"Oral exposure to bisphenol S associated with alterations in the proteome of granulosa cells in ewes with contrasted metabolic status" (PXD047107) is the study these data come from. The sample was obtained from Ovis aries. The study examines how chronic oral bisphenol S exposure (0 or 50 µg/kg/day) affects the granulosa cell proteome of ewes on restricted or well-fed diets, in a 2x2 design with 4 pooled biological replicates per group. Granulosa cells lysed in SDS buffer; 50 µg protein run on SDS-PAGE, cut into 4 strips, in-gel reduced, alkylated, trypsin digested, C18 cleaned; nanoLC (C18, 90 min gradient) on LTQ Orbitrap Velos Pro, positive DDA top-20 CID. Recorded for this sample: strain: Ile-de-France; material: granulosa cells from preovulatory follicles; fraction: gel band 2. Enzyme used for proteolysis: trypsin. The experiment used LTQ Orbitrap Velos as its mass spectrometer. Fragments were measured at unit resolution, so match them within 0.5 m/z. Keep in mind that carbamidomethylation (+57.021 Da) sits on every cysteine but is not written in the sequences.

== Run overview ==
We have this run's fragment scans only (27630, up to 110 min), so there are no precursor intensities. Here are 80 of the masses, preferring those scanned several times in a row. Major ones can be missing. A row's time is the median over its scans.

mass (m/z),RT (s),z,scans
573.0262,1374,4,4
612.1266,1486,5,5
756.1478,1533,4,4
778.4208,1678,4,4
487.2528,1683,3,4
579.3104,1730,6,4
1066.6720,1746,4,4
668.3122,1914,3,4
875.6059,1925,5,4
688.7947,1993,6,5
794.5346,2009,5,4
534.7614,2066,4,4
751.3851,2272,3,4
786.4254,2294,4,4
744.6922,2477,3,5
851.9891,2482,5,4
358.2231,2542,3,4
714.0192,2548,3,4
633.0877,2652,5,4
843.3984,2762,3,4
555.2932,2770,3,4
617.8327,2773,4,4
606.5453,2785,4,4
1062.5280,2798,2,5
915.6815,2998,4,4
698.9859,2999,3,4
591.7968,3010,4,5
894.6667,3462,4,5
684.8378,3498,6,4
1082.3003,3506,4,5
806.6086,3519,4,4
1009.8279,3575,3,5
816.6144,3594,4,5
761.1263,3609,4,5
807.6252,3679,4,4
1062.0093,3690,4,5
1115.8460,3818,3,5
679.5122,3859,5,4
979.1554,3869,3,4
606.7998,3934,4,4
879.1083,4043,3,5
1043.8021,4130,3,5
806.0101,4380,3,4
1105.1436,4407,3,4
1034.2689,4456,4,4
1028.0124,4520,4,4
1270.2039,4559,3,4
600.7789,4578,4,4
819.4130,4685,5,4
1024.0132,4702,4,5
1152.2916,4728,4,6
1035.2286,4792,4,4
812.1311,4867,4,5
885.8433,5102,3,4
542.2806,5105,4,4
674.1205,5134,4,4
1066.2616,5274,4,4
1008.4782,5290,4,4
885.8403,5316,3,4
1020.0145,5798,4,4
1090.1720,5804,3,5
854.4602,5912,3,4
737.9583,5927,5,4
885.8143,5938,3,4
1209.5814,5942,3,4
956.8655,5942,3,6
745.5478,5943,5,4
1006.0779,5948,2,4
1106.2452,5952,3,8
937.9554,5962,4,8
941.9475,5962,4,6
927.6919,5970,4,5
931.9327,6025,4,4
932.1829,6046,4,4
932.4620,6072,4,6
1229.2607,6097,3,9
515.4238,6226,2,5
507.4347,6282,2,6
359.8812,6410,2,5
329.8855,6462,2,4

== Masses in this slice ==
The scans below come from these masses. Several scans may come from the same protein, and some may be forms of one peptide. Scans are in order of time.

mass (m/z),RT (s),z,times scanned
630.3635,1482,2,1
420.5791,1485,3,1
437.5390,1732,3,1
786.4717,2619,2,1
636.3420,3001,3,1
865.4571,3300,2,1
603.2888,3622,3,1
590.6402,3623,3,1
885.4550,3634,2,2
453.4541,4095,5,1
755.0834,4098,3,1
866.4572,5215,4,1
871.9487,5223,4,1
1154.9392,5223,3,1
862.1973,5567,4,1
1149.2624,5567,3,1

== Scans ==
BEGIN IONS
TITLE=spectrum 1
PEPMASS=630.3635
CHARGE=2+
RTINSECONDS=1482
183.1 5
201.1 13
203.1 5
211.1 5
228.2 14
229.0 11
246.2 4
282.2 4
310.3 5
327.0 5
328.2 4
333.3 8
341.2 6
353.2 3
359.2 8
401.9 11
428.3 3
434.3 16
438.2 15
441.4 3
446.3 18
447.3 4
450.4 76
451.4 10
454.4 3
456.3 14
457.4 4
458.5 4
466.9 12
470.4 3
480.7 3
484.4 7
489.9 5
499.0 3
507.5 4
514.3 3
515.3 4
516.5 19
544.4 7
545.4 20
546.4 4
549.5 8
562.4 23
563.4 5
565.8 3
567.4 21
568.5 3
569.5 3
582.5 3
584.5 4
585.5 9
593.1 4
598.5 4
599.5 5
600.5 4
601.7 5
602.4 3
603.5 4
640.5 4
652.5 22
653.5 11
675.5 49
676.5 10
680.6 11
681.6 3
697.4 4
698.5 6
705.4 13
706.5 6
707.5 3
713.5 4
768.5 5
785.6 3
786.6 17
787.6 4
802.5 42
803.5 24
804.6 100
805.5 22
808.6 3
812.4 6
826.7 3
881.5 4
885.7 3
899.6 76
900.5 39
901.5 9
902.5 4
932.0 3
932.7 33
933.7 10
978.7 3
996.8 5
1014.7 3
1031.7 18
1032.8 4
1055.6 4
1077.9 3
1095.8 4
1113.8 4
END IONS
Identified fragments: 246.2 y(2) +VK; 333.3 y(3) +S; 434.3 y(4) +T; 562.4 y(5) +Q; 675.5 y(6) +I; 804.6 y(7) +E; 932.7 y(8) +K; 466.9 y(8)^2; 1031.7 y(9) +V; 516.5 y(9)^2; 456.3 b(4); 585.5 b(5) +E; 698.5 b(6) +I; 826.7 b(7) +Q; 228.2 y(2)-18; 544.4 y(5)-18; 545.4 y(5)-17; 786.6 y(7)-18; 211.1 b(2)-18; 310.3 b(3)-18; 438.2 b(4)-18; 567.4 b(5)-18; 680.6 b(6)-18; 808.6 b(7)-18; 1095.8 b(10)-18; 201.1 a(2); 428.3 a(4); 899.6 a(8); 457.4 b(4) 13C; 546.4 y(5)-17 13C; 563.4 y(5) 13C; 676.5 y(6) 13C; 787.6 y(7)-18 13C; 805.5 y(7) 13C; 933.7 y(8) 13C; 1032.8 y(9) 13C
Interpretation: EVVKEIQTSVK [confident]

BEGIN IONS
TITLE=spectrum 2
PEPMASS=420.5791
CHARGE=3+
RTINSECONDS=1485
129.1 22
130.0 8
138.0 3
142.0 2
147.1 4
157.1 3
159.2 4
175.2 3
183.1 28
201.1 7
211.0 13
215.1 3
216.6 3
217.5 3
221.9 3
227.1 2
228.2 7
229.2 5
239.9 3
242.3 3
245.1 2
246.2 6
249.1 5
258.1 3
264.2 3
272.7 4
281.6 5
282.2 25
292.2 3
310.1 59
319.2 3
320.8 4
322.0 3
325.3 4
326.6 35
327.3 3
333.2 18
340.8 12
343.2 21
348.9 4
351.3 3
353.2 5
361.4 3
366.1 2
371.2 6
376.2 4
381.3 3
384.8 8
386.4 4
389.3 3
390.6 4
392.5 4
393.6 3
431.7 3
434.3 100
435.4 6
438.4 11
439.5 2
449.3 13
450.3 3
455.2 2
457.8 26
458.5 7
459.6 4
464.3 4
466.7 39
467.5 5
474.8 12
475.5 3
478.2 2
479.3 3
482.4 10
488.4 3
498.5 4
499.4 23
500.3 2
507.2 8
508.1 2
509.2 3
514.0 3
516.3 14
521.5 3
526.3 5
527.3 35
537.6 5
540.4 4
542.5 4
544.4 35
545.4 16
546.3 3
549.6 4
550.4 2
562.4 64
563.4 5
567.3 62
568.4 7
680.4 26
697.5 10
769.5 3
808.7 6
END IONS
The same neutral mass as scan 1, in a different charge state and at about the same time. The peaks in common include scan 1's y(2), y(3), y(4), y(5), y(8)^2 and y(9)^2.
Identified fragments: 147.1 y(1) +K; 246.2 y(2) +V; 333.2 y(3) +S; 434.3 y(4) +T; 562.4 y(5) +Q; 466.7 y(8)^2 +KEI; 516.3 y(9)^2 +V; 129.1 y(1)-18; 457.8 y(8)-18^2; 211.0 b(2)-18; 310.1 b(3)-18; 438.4 b(4)-18; 567.3 b(5)-18; 680.4 b(6)-18; 340.8 b(6)-18^2; 435.4 y(4) 13C; 439.5 b(4)-18 13C; 563.4 y(5) 13C; 568.4 b(5)-18 13C
Interpretation: EVVKEIQTSVK [confident]

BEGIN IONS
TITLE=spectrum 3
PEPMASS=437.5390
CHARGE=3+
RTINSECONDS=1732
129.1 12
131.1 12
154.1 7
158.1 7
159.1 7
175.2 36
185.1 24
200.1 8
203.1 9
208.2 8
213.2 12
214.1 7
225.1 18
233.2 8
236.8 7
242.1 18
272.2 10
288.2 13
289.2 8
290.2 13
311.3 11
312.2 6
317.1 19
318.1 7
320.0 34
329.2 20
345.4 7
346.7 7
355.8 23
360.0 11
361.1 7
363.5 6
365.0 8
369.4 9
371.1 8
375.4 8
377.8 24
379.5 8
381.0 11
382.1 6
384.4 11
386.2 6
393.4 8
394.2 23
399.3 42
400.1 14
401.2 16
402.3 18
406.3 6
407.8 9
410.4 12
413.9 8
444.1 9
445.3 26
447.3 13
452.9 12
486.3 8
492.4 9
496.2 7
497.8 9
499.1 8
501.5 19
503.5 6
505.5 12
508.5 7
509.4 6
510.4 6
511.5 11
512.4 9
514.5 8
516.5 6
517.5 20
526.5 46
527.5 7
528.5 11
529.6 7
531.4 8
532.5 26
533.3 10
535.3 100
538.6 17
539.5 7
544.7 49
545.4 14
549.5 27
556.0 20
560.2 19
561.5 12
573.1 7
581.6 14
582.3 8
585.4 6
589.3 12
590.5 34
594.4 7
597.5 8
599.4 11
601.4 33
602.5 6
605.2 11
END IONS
Identified fragments: 175.2 y(1) +R; 445.3 y(4) +QAA; 601.4 y(6) +GV; 377.8 y(7)^2 +D(+37.95); 535.3 y(10)^2 +SVE; 599.4 y(11)^2 +Q; 242.1 b(2) +LQ; 329.2 b(3) +S; 355.8 b(6)^2 +VED(+37.95); 384.4 b(7)^2 +G; 497.8 b(9)^2 +VQ; 158.1 y(1)-17; 225.1 b(2)-17; 602.5 y(6) 13C
Interpretation: LQSVEDGVQAAR with a calcium ion in place of two protons (+37.947 Da) (unlocalised) [probable]

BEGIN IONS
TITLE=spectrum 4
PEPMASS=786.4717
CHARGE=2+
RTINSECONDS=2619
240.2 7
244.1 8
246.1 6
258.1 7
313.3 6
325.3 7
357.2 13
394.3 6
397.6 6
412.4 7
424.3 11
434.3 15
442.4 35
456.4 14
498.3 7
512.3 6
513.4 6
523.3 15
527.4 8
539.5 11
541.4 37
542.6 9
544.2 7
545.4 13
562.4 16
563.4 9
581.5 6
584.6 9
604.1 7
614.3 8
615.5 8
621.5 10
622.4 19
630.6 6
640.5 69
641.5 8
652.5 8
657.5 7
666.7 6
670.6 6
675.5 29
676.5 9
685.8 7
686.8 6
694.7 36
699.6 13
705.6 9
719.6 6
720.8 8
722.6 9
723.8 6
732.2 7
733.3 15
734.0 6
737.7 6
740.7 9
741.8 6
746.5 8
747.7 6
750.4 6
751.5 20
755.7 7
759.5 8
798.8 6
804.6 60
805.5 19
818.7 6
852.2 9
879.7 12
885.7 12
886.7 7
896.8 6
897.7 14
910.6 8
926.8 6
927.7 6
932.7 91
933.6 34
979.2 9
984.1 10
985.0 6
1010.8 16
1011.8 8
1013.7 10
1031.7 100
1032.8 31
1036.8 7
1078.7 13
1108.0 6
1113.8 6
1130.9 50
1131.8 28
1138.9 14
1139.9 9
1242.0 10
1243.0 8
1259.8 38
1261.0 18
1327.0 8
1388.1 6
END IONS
Relative to scan 2, the neutral mass is about 312.21 Da heavier. The peaks in common include that scan's y(2), y(4) and y(5).
Identified fragments: 246.1 y(2) +VK; 434.3 y(4) +TS; 562.4 y(5) +Q; 675.5 y(6) +I; 804.6 y(7) +E; 932.7 y(8) +K; 1031.7 y(9) +V; 1130.9 y(10) +V; 1259.8 y(11) +E; 630.6 y(11)^2; 694.7 y(12)^2 +K; 313.3 b(3) +ALK; 442.4 b(4) +E; 541.4 b(5) +V; 640.5 b(6) +V; 897.7 b(8) +KE; 1010.8 b(9) +I; 1138.9 b(10) +Q; 1327.0 b(12) +TS; 545.4 y(5)-17; 657.5 y(6)-18; 1013.7 y(9)-18; 1113.8 y(10)-17; 621.5 y(11)-18^2; 424.3 b(4)-18; 622.4 b(6)-18; 879.7 b(8)-18; 513.4 a(5); 542.6 b(5) 13C; 641.5 b(6) 13C; 676.5 y(6) 13C; 805.5 y(7) 13C; 933.6 y(8) 13C; 1011.8 b(9) 13C; 1032.8 y(9) 13C; 1131.8 y(10) 13C; 1139.9 b(10) 13C; 1261.0 y(11) 13C
Interpretation: ALKEVVKEIQTSVK [confident]

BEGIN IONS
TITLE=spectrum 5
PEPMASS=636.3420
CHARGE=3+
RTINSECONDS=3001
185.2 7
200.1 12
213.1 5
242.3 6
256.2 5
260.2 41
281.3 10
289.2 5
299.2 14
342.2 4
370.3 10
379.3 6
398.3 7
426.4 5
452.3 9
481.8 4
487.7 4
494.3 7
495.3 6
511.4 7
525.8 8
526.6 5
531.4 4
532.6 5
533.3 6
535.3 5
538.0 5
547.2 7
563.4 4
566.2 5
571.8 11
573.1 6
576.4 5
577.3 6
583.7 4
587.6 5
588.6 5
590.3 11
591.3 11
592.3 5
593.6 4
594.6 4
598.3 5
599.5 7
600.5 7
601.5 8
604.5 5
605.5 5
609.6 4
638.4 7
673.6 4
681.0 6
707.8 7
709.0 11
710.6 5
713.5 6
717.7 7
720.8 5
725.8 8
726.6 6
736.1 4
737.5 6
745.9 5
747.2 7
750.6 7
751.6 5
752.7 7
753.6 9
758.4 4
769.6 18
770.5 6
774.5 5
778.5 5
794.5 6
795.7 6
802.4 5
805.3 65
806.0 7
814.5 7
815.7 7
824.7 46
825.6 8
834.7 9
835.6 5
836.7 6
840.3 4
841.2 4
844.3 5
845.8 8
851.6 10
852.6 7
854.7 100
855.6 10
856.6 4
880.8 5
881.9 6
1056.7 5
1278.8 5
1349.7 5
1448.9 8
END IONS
Identified fragments: 260.2 y(2) +LK; 794.5 y(6); 851.6 y(7) +G; 769.6 y(13)^2; 805.3 y(14)^2 +A; 854.7 y(15)^2 +V; 200.1 b(2) +AK; 299.2 b(3) +V; 370.3 b(4) +A; 814.5 b(8); 1056.7 b(10) +LE; 824.7 b(15)^2; 281.3 b(3)-18; 852.6 y(7) 13C
Interpretation: AKVASLEDLEGYKQDLK [confident]

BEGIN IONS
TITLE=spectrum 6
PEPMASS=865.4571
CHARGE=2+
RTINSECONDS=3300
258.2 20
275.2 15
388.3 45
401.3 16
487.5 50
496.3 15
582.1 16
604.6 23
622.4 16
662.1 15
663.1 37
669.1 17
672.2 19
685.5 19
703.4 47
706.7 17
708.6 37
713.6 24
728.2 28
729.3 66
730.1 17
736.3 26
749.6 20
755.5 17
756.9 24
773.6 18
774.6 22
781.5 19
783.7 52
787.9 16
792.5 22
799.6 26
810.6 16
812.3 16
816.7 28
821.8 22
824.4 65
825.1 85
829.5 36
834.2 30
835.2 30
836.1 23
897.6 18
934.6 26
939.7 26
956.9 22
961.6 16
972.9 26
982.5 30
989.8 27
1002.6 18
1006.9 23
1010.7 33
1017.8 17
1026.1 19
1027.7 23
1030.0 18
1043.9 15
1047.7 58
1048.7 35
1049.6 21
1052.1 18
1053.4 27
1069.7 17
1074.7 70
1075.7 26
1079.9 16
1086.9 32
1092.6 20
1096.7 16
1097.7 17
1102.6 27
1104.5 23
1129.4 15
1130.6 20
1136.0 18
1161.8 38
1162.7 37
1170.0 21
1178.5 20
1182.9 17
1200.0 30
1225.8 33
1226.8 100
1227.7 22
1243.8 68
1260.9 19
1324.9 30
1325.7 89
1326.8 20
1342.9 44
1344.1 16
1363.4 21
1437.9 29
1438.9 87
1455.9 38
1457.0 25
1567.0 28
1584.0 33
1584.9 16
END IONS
Identified fragments: 275.2 y(2) +QK; 388.3 y(3) +L; 487.5 y(4) +V; 703.4 y(6) +SE; 816.7 y(7) +I; 972.9 y(8) +R; 1086.9 y(9) +N; 1200.0 y(10) +I; 708.6 y(12)^2 +SE; 1027.7 b(9); 1243.8 b(11) +SE; 1342.9 b(12) +V; 1455.9 b(13) +L; 1584.0 b(14) +Q; 685.5 y(6)-18; 897.6 b(8)-17; 1096.7 b(10)-18; 1097.7 b(10)-17; 1225.8 b(11)-18; 1324.9 b(12)-18; 1437.9 b(13)-18; 1567.0 b(14)-17; 1344.1 b(12) 13C; 1457.0 b(13) 13C; 1584.9 b(14) 13C
Interpretation: QGESEINRISEVLQK [confident]

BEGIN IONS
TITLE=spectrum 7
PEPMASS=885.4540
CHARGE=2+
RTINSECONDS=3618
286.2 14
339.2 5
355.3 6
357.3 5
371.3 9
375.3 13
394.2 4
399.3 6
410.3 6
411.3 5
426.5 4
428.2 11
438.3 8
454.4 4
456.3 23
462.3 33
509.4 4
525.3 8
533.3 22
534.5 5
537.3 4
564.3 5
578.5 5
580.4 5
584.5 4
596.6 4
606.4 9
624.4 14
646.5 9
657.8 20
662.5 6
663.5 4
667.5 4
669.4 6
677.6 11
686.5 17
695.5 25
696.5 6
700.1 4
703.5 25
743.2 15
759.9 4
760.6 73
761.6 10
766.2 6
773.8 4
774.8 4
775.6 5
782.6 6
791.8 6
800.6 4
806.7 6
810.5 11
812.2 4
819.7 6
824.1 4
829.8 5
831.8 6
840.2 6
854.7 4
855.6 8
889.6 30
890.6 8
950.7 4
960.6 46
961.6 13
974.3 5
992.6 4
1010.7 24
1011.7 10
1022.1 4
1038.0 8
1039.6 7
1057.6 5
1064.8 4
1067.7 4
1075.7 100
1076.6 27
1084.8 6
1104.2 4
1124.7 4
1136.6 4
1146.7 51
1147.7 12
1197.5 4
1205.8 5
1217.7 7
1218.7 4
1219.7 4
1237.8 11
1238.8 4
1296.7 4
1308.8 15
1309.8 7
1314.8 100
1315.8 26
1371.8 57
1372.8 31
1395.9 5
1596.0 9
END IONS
Identified fragments: 375.3 y(3) +TVR; 462.3 y(4) +S; 533.3 y(5) +A; 646.5 y(6) +L; 703.5 y(7) +G; 760.6 y(8) +G; 889.6 y(9) +E; 960.6 y(10) +A; 1075.7 y(11) +D; 1146.7 y(12) +A; 1217.7 y(13) +A; 1314.8 y(14) +P; 657.8 y(14)^2; 1371.8 y(15) +G; 743.2 y(16)^2 +L; 800.6 y(17)^2 +D; 286.2 b(3) +VAD; 399.3 b(4) +L; 456.3 b(5) +G; 624.4 b(7) +PA; 695.5 b(8) +A; 810.5 b(9) +D; 1010.7 b(11) +AE; 1067.7 b(12) +G; 1124.7 b(13) +G; 1237.8 b(14) +L; 1308.8 b(15) +A; 1395.9 b(16) +S; 1596.0 b(18) +TV; 357.3 y(3)-18; 1057.6 y(11)-18; 1296.7 y(14)-18; 438.3 b(5)-18; 606.4 b(7)-18; 992.6 b(11)-18; 1219.7 b(14)-18; 371.3 a(4); 525.3 a(6); 667.5 a(8); 1039.6 a(12); 677.6 b(8)-18 or y(15)-18^2; 686.5 y(15)^2 or y(7)-17; 534.5 y(5) 13C; 696.5 b(8) 13C; 761.6 y(8) 13C; 890.6 y(9) 13C; 961.6 y(10) 13C; 1011.7 b(11) 13C; 1076.6 y(11) 13C; 1147.7 y(12) 13C; 1218.7 y(13) 13C; 1238.8 b(14) 13C; 1309.8 b(15) 13C; 1315.8 y(14) 13C; 1372.8 y(15) 13C
Interpretation: VADLGPAADAEGGLASTVR [confident]

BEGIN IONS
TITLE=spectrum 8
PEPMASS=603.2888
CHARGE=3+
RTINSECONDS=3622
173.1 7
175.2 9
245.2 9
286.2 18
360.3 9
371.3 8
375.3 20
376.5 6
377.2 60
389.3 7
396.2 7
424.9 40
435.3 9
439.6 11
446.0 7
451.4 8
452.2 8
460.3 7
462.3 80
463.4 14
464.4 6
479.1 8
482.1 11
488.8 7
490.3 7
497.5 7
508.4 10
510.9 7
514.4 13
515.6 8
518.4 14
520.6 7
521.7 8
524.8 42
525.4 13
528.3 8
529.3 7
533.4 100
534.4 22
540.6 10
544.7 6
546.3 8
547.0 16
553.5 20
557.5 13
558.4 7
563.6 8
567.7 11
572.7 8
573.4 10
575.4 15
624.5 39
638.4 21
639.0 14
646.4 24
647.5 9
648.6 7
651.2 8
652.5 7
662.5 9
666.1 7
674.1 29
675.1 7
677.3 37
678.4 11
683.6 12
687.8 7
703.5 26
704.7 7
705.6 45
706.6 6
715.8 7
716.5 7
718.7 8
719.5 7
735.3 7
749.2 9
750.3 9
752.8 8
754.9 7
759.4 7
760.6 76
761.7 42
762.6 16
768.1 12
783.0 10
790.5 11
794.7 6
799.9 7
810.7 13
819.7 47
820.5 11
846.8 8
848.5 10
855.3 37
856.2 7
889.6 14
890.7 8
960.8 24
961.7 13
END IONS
Compared with scan 7, this peptide measures about 37.95 Da heavier. Recurring here: that scan's y(3), y(4), y(5), y(6), y(7), y(8), y(9) and y(10). Shifted by that mass, divided by the ion's charge: scan 7's b(9) to 848.5, y(17)^2 to 819.7.
Identified fragments: 175.2 y(1) +R; 375.3 y(3) +TV; 462.3 y(4) +S; 533.4 y(5) +A; 646.4 y(6) +L; 703.5 y(7) +G; 760.6 y(8) +G; 889.6 y(9) +E; 960.8 y(10) +A; 557.5 y(11)^2 +D(+37.95); 677.3 y(14)^2 +PAA; 705.6 y(15)^2 +G; 819.7 y(17)^2 +DL; 855.3 y(18)^2 +A; 286.2 b(3) +VAD; 624.5 b(7); 848.5 b(9) +AD(+37.95); 424.9 b(9)^2; 460.3 b(10)^2 +A; 524.8 b(11)^2 +E; 638.4 b(14)^2 +GGL; 674.1 b(15)^2 +A; 768.1 b(17)^2 +ST; 371.3 a(4); 553.5 b(12)^2 or b(6); 463.4 y(4) 13C; 534.4 y(5) 13C; 647.5 y(6) 13C; 704.7 y(7) 13C; 761.7 y(8) 13C; 890.7 y(9) 13C; 961.7 y(10) 13C
Interpretation: VADLGPAADAEGGLASTVR with a calcium ion in place of two protons (+37.947 Da); the site is not settled [probable]

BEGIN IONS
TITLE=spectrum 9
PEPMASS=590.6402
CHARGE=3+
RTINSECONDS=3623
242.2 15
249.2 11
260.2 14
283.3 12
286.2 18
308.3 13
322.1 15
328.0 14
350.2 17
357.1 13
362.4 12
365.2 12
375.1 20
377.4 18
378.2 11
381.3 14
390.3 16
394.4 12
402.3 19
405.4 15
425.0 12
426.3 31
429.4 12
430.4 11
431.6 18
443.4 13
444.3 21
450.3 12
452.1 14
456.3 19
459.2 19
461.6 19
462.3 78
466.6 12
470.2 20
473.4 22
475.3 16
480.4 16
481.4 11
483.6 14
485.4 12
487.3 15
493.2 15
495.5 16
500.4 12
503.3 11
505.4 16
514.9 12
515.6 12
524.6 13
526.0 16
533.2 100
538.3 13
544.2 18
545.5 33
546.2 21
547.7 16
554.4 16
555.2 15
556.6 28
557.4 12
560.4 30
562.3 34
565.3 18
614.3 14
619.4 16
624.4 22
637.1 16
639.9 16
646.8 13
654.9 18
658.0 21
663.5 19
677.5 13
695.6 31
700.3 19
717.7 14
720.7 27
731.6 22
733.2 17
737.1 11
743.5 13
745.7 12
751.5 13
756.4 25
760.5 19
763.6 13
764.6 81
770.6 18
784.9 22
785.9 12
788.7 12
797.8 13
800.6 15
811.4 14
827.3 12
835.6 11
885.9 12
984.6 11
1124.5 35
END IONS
The same neutral mass as scan 7, at another charge and at about the same time. The peaks in common include that scan's b(8), b(13), y(3), y(4), y(5), y(8), y(14)^2 and y(17)^2.
Identified fragments: 375.1 y(3) +TVR; 462.3 y(4) +S; 533.2 y(5) +A; 760.5 y(8) +GGL; 538.3 y(11)^2 +DAE; 658.0 y(14)^2 +PAA; 800.6 y(17)^2 +DLG; 286.2 b(3) +VAD; 456.3 b(5) +LG; 624.4 b(7) +PA; 695.6 b(8) +A; 1124.5 b(13); 619.4 b(14)^2 +L; 654.9 b(15)^2 +A
Interpretation: VADLGPAADAEGGLASTVR [confident]

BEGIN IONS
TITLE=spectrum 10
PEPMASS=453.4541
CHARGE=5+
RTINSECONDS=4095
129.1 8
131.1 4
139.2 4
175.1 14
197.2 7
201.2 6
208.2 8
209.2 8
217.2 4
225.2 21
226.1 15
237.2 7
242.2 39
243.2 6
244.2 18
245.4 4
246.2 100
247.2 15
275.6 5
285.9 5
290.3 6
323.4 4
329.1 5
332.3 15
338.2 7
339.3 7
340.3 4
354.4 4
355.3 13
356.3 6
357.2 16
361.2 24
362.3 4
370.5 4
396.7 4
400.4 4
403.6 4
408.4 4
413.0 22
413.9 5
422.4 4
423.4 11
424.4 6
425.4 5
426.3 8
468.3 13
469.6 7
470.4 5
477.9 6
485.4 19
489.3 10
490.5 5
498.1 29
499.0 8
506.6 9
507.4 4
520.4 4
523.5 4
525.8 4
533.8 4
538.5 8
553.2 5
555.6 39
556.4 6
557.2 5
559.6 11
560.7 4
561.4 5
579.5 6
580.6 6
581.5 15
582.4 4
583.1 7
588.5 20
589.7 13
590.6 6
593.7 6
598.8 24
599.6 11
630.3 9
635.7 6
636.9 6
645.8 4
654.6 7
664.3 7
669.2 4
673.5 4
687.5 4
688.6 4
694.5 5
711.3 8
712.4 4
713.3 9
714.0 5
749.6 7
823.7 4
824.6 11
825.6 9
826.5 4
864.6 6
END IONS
Identified fragments: 175.1 y(1) +R; 246.2 y(2) +A; 361.2 y(3) +D; 489.3 y(4) +K; 588.5 y(5) +V; 687.5 y(6) +V; 824.6 y(7) +H; 413.0 y(7)^2; 498.1 y(9)^2 +GI; 555.6 y(10)^2 +D; 598.8 y(11)^2 +S; 713.3 y(13)^2 +DL; 242.2 b(2) +LQ; 485.4 b(4) +NE; 559.6 b(15)^3; 225.2 b(2)-17; 338.2 b(3)-18; 468.3 b(4)-17; 362.3 y(3) 13C
Interpretation: LQNEILKDLSDGIHVVKDAR [confident]

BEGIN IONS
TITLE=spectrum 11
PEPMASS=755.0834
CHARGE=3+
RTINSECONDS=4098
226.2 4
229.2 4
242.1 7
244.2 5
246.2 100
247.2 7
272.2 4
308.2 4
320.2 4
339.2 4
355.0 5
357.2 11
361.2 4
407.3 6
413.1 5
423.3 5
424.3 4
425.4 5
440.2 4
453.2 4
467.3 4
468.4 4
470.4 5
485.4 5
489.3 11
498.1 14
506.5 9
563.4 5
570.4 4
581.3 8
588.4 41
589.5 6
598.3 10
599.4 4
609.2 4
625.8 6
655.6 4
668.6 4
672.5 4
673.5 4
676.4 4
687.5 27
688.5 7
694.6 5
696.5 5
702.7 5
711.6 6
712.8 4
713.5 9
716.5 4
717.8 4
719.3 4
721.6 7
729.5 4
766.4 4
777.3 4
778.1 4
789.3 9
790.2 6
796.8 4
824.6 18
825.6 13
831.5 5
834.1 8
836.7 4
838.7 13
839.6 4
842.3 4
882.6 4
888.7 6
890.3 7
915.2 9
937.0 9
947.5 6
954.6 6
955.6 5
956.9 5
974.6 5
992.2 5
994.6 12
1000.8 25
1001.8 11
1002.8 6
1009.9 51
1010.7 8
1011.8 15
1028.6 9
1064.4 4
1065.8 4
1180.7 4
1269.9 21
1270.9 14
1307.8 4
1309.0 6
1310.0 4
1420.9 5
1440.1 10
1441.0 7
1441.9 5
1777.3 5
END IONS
The same neutral mass as scan 10, in a different charge state and at about the same time. Shared peaks include that scan's b(4), y(2), y(3), y(4), y(5), y(6), y(7) and y(9)^2.
Identified fragments: 246.2 y(2) +AR; 361.2 y(3) +D; 489.3 y(4) +K; 588.4 y(5) +V; 687.5 y(6) +V; 824.6 y(7) +H; 994.6 y(9) +GI; 498.1 y(9)^2; 890.3 y(16)^2; 1011.8 y(18)^2 +NE; 485.4 b(4); 598.3 b(5) +I; 1269.9 b(11); 789.3 b(14)^2 +GIH; 838.7 b(15)^2 +V; 1009.9 b(18)^2 +VKD; 229.2 y(2)-17; 339.2 b(3)-17; 467.3 b(4)-18; 581.3 b(5)-17; 1000.8 b(18)-18^2; 589.5 y(5) 13C; 599.4 b(5) 13C; 688.5 y(6) 13C; 1270.9 b(11) 13C
Interpretation: LQNEILKDLSDGIHVVKDAR [confident]

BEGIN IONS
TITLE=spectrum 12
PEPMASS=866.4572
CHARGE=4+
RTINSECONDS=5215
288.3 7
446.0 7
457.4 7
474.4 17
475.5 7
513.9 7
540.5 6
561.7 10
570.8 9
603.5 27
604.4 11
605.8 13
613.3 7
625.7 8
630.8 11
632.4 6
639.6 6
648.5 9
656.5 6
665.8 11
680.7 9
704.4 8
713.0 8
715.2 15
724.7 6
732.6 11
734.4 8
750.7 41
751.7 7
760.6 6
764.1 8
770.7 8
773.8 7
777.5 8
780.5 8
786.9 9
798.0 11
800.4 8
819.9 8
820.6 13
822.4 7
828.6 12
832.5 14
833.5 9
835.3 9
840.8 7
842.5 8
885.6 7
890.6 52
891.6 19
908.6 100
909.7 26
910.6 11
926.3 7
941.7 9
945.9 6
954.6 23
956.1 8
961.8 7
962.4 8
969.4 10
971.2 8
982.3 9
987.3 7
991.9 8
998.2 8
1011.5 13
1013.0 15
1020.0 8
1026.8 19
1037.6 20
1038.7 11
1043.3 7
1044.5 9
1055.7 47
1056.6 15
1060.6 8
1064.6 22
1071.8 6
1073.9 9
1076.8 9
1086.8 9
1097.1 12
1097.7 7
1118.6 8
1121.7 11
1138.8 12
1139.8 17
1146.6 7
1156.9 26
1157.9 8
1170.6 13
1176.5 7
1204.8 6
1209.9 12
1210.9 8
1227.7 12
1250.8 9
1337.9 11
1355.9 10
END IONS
Identified fragments: 474.4 y(4); 603.5 y(5) +E; 750.7 y(6) +F; 908.6 y(8) +GT; 1055.7 y(9) +F; 1227.7 y(11) +AT; 1355.9 y(12) +Q; 842.5 y(15)^2 +QSL; 956.1 y(17)^2 +KV; 680.7 y(18)^3 +Q; 1060.6 y(29)^3; 656.5 b(5); 648.5 b(12)^2; 713.0 b(13)^2 +E; 890.6 b(16)^2 +QKV; 998.2 b(18)^2 +QS; 1118.6 b(20)^2 +LQ; 1204.8 b(22)^2 +AT; 457.4 y(4)-17; 1037.6 y(9)-18; 1121.7 b(10)-18; 954.6 b(17)^2 or b(26)^3; 475.5 y(4) 13C; 604.4 y(5) 13C; 751.7 y(6) 13C; 909.7 y(8) 13C; 1038.7 y(9)-18 13C; 1056.6 y(9) 13C
Interpretation: QREELGQGLQGVEQKVQSLQATFGTFESLVR [confident]

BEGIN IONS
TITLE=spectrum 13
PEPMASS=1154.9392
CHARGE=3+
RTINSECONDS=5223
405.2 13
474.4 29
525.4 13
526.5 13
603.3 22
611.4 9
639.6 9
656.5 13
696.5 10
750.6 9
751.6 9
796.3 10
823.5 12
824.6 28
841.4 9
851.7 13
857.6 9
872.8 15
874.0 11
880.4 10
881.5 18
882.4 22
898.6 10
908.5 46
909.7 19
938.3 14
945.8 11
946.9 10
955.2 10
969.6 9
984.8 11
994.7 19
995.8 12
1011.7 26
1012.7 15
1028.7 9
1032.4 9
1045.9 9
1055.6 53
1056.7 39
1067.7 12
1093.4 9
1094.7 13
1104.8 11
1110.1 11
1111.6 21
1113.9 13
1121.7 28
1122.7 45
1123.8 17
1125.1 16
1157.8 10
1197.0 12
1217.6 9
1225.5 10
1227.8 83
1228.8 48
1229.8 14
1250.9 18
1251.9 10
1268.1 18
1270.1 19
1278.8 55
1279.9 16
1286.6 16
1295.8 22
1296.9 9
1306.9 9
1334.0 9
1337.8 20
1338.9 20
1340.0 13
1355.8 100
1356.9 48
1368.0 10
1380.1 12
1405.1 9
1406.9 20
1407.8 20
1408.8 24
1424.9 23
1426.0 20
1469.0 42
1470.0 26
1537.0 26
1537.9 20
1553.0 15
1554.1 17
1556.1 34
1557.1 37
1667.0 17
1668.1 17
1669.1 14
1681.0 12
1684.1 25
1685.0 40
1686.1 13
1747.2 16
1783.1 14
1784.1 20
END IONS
The same neutral mass as scan 12, at another charge and at about the same time. Recurring here: scan 12's b(5), y(4), y(6), y(8), y(9), y(11) and y(12).
Identified fragments: 474.4 y(4); 750.6 y(6) +FE; 851.7 y(7) +T; 908.5 y(8) +G; 1055.6 y(9) +F; 1227.8 y(11) +AT; 1355.8 y(12) +Q; 1469.0 y(13) +L; 1556.1 y(14) +S; 1684.1 y(15) +Q; 1783.1 y(16) +V; 656.5 b(5); 898.6 b(8) +GQG; 1295.8 b(12); 1424.9 b(13) +E; 1553.0 b(14) +Q; 1681.0 b(15) +K; 1306.9 b(24)^2; 525.4 b(4)-18; 696.5 b(6)-17; 824.6 b(7)-17; 1121.7 b(10)-18; 1122.7 b(10)-17; 841.4 b(15)^2 or b(7); 881.5 b(8)-17 or b(16)-18^2; 909.7 y(8) 13C; 1056.7 y(9) 13C; 1123.8 b(10)-17 13C; 1228.8 y(11) 13C; 1296.9 b(12) 13C; 1356.9 y(12) 13C; 1426.0 b(13) 13C; 1470.0 y(13) 13C; 1554.1 b(14) 13C; 1557.1 y(14) 13C
Interpretation: QREELGQGLQGVEQKVQSLQATFGTFESLVR [confident]

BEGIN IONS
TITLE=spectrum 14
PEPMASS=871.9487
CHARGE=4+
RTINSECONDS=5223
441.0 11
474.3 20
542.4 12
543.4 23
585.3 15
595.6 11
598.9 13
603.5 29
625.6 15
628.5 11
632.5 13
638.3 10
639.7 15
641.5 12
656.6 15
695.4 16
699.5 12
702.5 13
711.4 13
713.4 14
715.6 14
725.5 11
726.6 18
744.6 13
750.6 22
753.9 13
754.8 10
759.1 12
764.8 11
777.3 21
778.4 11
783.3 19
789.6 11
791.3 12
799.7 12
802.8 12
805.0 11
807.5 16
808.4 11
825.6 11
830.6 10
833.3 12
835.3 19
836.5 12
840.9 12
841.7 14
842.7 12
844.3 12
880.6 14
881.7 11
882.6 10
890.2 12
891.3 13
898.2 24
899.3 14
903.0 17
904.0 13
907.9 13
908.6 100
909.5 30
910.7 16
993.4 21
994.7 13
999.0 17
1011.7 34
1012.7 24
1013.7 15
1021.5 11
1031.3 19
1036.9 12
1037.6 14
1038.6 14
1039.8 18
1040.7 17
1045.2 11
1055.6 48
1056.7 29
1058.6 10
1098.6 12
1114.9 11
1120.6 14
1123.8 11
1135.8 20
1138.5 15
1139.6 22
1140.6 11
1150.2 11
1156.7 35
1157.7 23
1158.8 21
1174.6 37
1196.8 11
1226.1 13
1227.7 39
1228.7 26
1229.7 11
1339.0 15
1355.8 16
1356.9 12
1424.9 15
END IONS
Identified fragments: -
Interpretation: unassigned

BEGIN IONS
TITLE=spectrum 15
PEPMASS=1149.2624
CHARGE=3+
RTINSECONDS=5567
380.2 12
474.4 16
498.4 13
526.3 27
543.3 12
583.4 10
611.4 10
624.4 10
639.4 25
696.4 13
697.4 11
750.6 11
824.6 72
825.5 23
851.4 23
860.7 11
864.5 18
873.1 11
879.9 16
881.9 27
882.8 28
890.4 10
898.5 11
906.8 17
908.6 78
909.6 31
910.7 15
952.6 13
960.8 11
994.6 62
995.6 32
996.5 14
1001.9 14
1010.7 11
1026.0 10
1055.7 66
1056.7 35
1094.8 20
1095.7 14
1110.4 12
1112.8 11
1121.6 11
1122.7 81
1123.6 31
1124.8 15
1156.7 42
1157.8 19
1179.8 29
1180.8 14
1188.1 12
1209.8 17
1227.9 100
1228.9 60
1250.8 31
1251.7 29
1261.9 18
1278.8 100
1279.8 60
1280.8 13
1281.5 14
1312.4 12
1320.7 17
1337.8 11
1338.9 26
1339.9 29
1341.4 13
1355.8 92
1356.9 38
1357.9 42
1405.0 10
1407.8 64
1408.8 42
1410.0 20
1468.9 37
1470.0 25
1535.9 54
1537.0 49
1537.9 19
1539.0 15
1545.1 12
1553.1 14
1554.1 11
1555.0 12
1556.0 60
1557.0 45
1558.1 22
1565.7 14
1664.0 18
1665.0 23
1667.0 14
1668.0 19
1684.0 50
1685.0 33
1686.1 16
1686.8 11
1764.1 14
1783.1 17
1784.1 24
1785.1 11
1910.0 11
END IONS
Against scan 13, this peptide measures about 17.03 Da lighter. Shared peaks include that scan's y(8), y(9), y(11), y(12), y(13), y(14), y(15) and y(16). Moved by the same mass: scan 13's b(5) to 639.4, b(12) to 1278.8, b(13) to 1407.8, b(14) to 1535.9, b(15) to 1664.0.
Identified fragments: 474.4 y(4); 750.6 y(6) +FE; 908.6 y(8) +GT; 1055.7 y(9) +F; 1156.7 y(10) +T; 1227.9 y(11) +A; 1355.8 y(12) +Q; 1468.9 y(13) +L; 1556.0 y(14) +S; 1684.0 y(15) +Q; 1783.1 y(16) +V; 1668.0 y(30)^2; 526.3 b(4); 639.4 b(5) +L; 696.4 b(6) +G; 824.6 b(7) +Q; 994.6 b(9) +GL; 1122.7 b(10) +Q; 1179.8 b(11) +G; 1278.8 b(12) +V; 1407.8 b(13) +E; 1535.9 b(14) +Q; 1664.0 b(15) +K; 1110.4 b(20)^2; 1337.8 y(12)-18; 1667.0 y(15)-17; 864.5 b(8)-17; 873.1 b(16)-18^2; 1339.9 b(25)-18^2; 1250.8 a(12); 825.5 b(7) 13C; 909.6 y(8) 13C; 995.6 b(9) 13C; 1056.7 y(9) 13C; 1123.6 b(10) 13C; 1157.8 y(10) 13C; 1180.8 b(11) 13C; 1228.9 y(11) 13C; 1279.8 b(12) 13C; 1356.9 y(12) 13C; 1408.8 b(13) 13C; 1470.0 y(13) 13C; 1537.0 b(14) 13C; 1557.0 y(14) 13C; 1665.0 b(15) 13C; 1685.0 y(15) 13C
Interpretation: (-17.03)-QREELGQGLQGVEQKVQSLQATFGTFESLVR [confident]

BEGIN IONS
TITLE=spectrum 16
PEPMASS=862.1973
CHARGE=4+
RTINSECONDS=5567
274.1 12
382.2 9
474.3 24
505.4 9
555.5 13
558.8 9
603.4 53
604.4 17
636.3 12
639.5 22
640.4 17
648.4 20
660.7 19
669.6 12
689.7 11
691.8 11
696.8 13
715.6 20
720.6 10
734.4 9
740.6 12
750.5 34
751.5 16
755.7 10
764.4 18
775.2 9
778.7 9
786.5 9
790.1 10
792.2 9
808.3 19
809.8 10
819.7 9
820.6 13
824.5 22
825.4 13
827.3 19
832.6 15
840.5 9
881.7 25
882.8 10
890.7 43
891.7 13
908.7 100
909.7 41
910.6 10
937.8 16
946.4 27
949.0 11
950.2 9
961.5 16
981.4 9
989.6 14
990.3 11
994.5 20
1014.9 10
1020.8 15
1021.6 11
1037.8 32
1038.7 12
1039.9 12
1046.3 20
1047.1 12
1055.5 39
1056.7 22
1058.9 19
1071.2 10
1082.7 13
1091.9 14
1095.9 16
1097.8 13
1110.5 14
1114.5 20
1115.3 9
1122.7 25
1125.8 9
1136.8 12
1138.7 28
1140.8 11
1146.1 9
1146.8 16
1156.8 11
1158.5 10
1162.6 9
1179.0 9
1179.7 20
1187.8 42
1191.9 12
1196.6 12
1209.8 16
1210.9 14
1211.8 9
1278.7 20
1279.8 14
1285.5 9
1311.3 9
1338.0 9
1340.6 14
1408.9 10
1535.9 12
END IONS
Same neutral mass as scan 15, in a different charge state and at about the same time. The peaks in common include scan 15's b(12), b(14), b(20)^2, y(4), y(6), y(8), y(9) and y(10).
Identified fragments: 474.3 y(4); 603.4 y(5) +E; 750.5 y(6) +F; 908.7 y(8) +GT; 1055.5 y(9) +F; 1156.8 y(10) +T; 778.7 y(14)^2; 639.5 b(5); 824.5 b(7) +GQ; 994.5 b(9) +GL; 1122.7 b(10) +Q; 1179.7 b(11) +G; 1278.7 b(12) +V; 1535.9 b(14) +EQ; 832.6 b(15)^2 +K; 946.4 b(17)^2 +VQ; 989.6 b(18)^2 +S; 1046.3 b(19)^2 +L; 1110.5 b(20)^2 +Q; 1138.7 y(10)-18; 604.4 y(5) 13C; 751.5 y(6) 13C; 825.4 b(7) 13C; 909.7 y(8) 13C; 1279.8 b(12) 13C
Interpretation: (-17.03)-QREELGQGLQGVEQKVQSLQATFGTFESLVR [confident]

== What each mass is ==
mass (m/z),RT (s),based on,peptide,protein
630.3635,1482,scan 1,EVVKEIQTSVK,Cytoskeleton-associated protein 4 (A0A836AKH0)
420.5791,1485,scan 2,EVVKEIQTSVK,Cytoskeleton-associated protein 4 (A0A836AKH0)
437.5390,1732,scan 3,"LQSVEDGVQAAR, carrying a calcium ion in place of two protons (+37.947 Da) at an undetermined site",Cytoskeleton-associated protein 4 (A0A836AKH0)
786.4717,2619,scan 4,ALKEVVKEIQTSVK,Cytoskeleton-associated protein 4 (A0A836AKH0)
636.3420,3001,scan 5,AKVASLEDLEGYKQDLK,Cytoskeleton-associated protein 4 (A0A836AKH0)
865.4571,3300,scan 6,QGESEINRISEVLQK,Cytoskeleton-associated protein 4 (A0A836AKH0)
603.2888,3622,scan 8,VADLGPAADAEGGLASTVR with a calcium ion in place of two protons (+37.947 Da) (unlocalised),Cytoskeleton-associated protein 4 (A0A836AKH0)
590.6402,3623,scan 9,VADLGPAADAEGGLASTVR,Cytoskeleton-associated protein 4 (A0A836AKH0)
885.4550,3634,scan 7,VADLGPAADAEGGLASTVR,Cytoskeleton-associated protein 4 (A0A836AKH0)
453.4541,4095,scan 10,LQNEILKDLSDGIHVVKDAR,Cytoskeleton-associated protein 4 (A0A836AKH0)
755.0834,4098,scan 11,LQNEILKDLSDGIHVVKDAR,Cytoskeleton-associated protein 4 (A0A836AKH0)
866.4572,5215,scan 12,QREELGQGLQGVEQKVQSLQATFGTFESLVR,Cytoskeleton-associated protein 4 (A0A836AKH0)
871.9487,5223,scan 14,unknown,-
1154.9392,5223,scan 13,QREELGQGLQGVEQKVQSLQATFGTFESLVR,Cytoskeleton-associated protein 4 (A0A836AKH0)
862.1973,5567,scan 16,(-17.03)-QREELGQGLQGVEQKVQSLQATFGTFESLVR,Cytoskeleton-associated protein 4 (A0A836AKH0)
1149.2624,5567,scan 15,(-17.03)-QREELGQGLQGVEQKVQSLQATFGTFESLVR,Cytoskeleton-associated protein 4 (A0A836AKH0)

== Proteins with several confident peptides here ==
- Scans 1, 2, 3, 4, 5, 6, 7, 8, 9, 10, 11, 12, 13, 15 and 16: 8 peptides of Cytoskeleton-associated protein 4 (JEQ12_014754, A0A836AKH0). These scans cover residues 141-171, 186-220, 265-295, 407-418 and 449-467 of its 593 residues.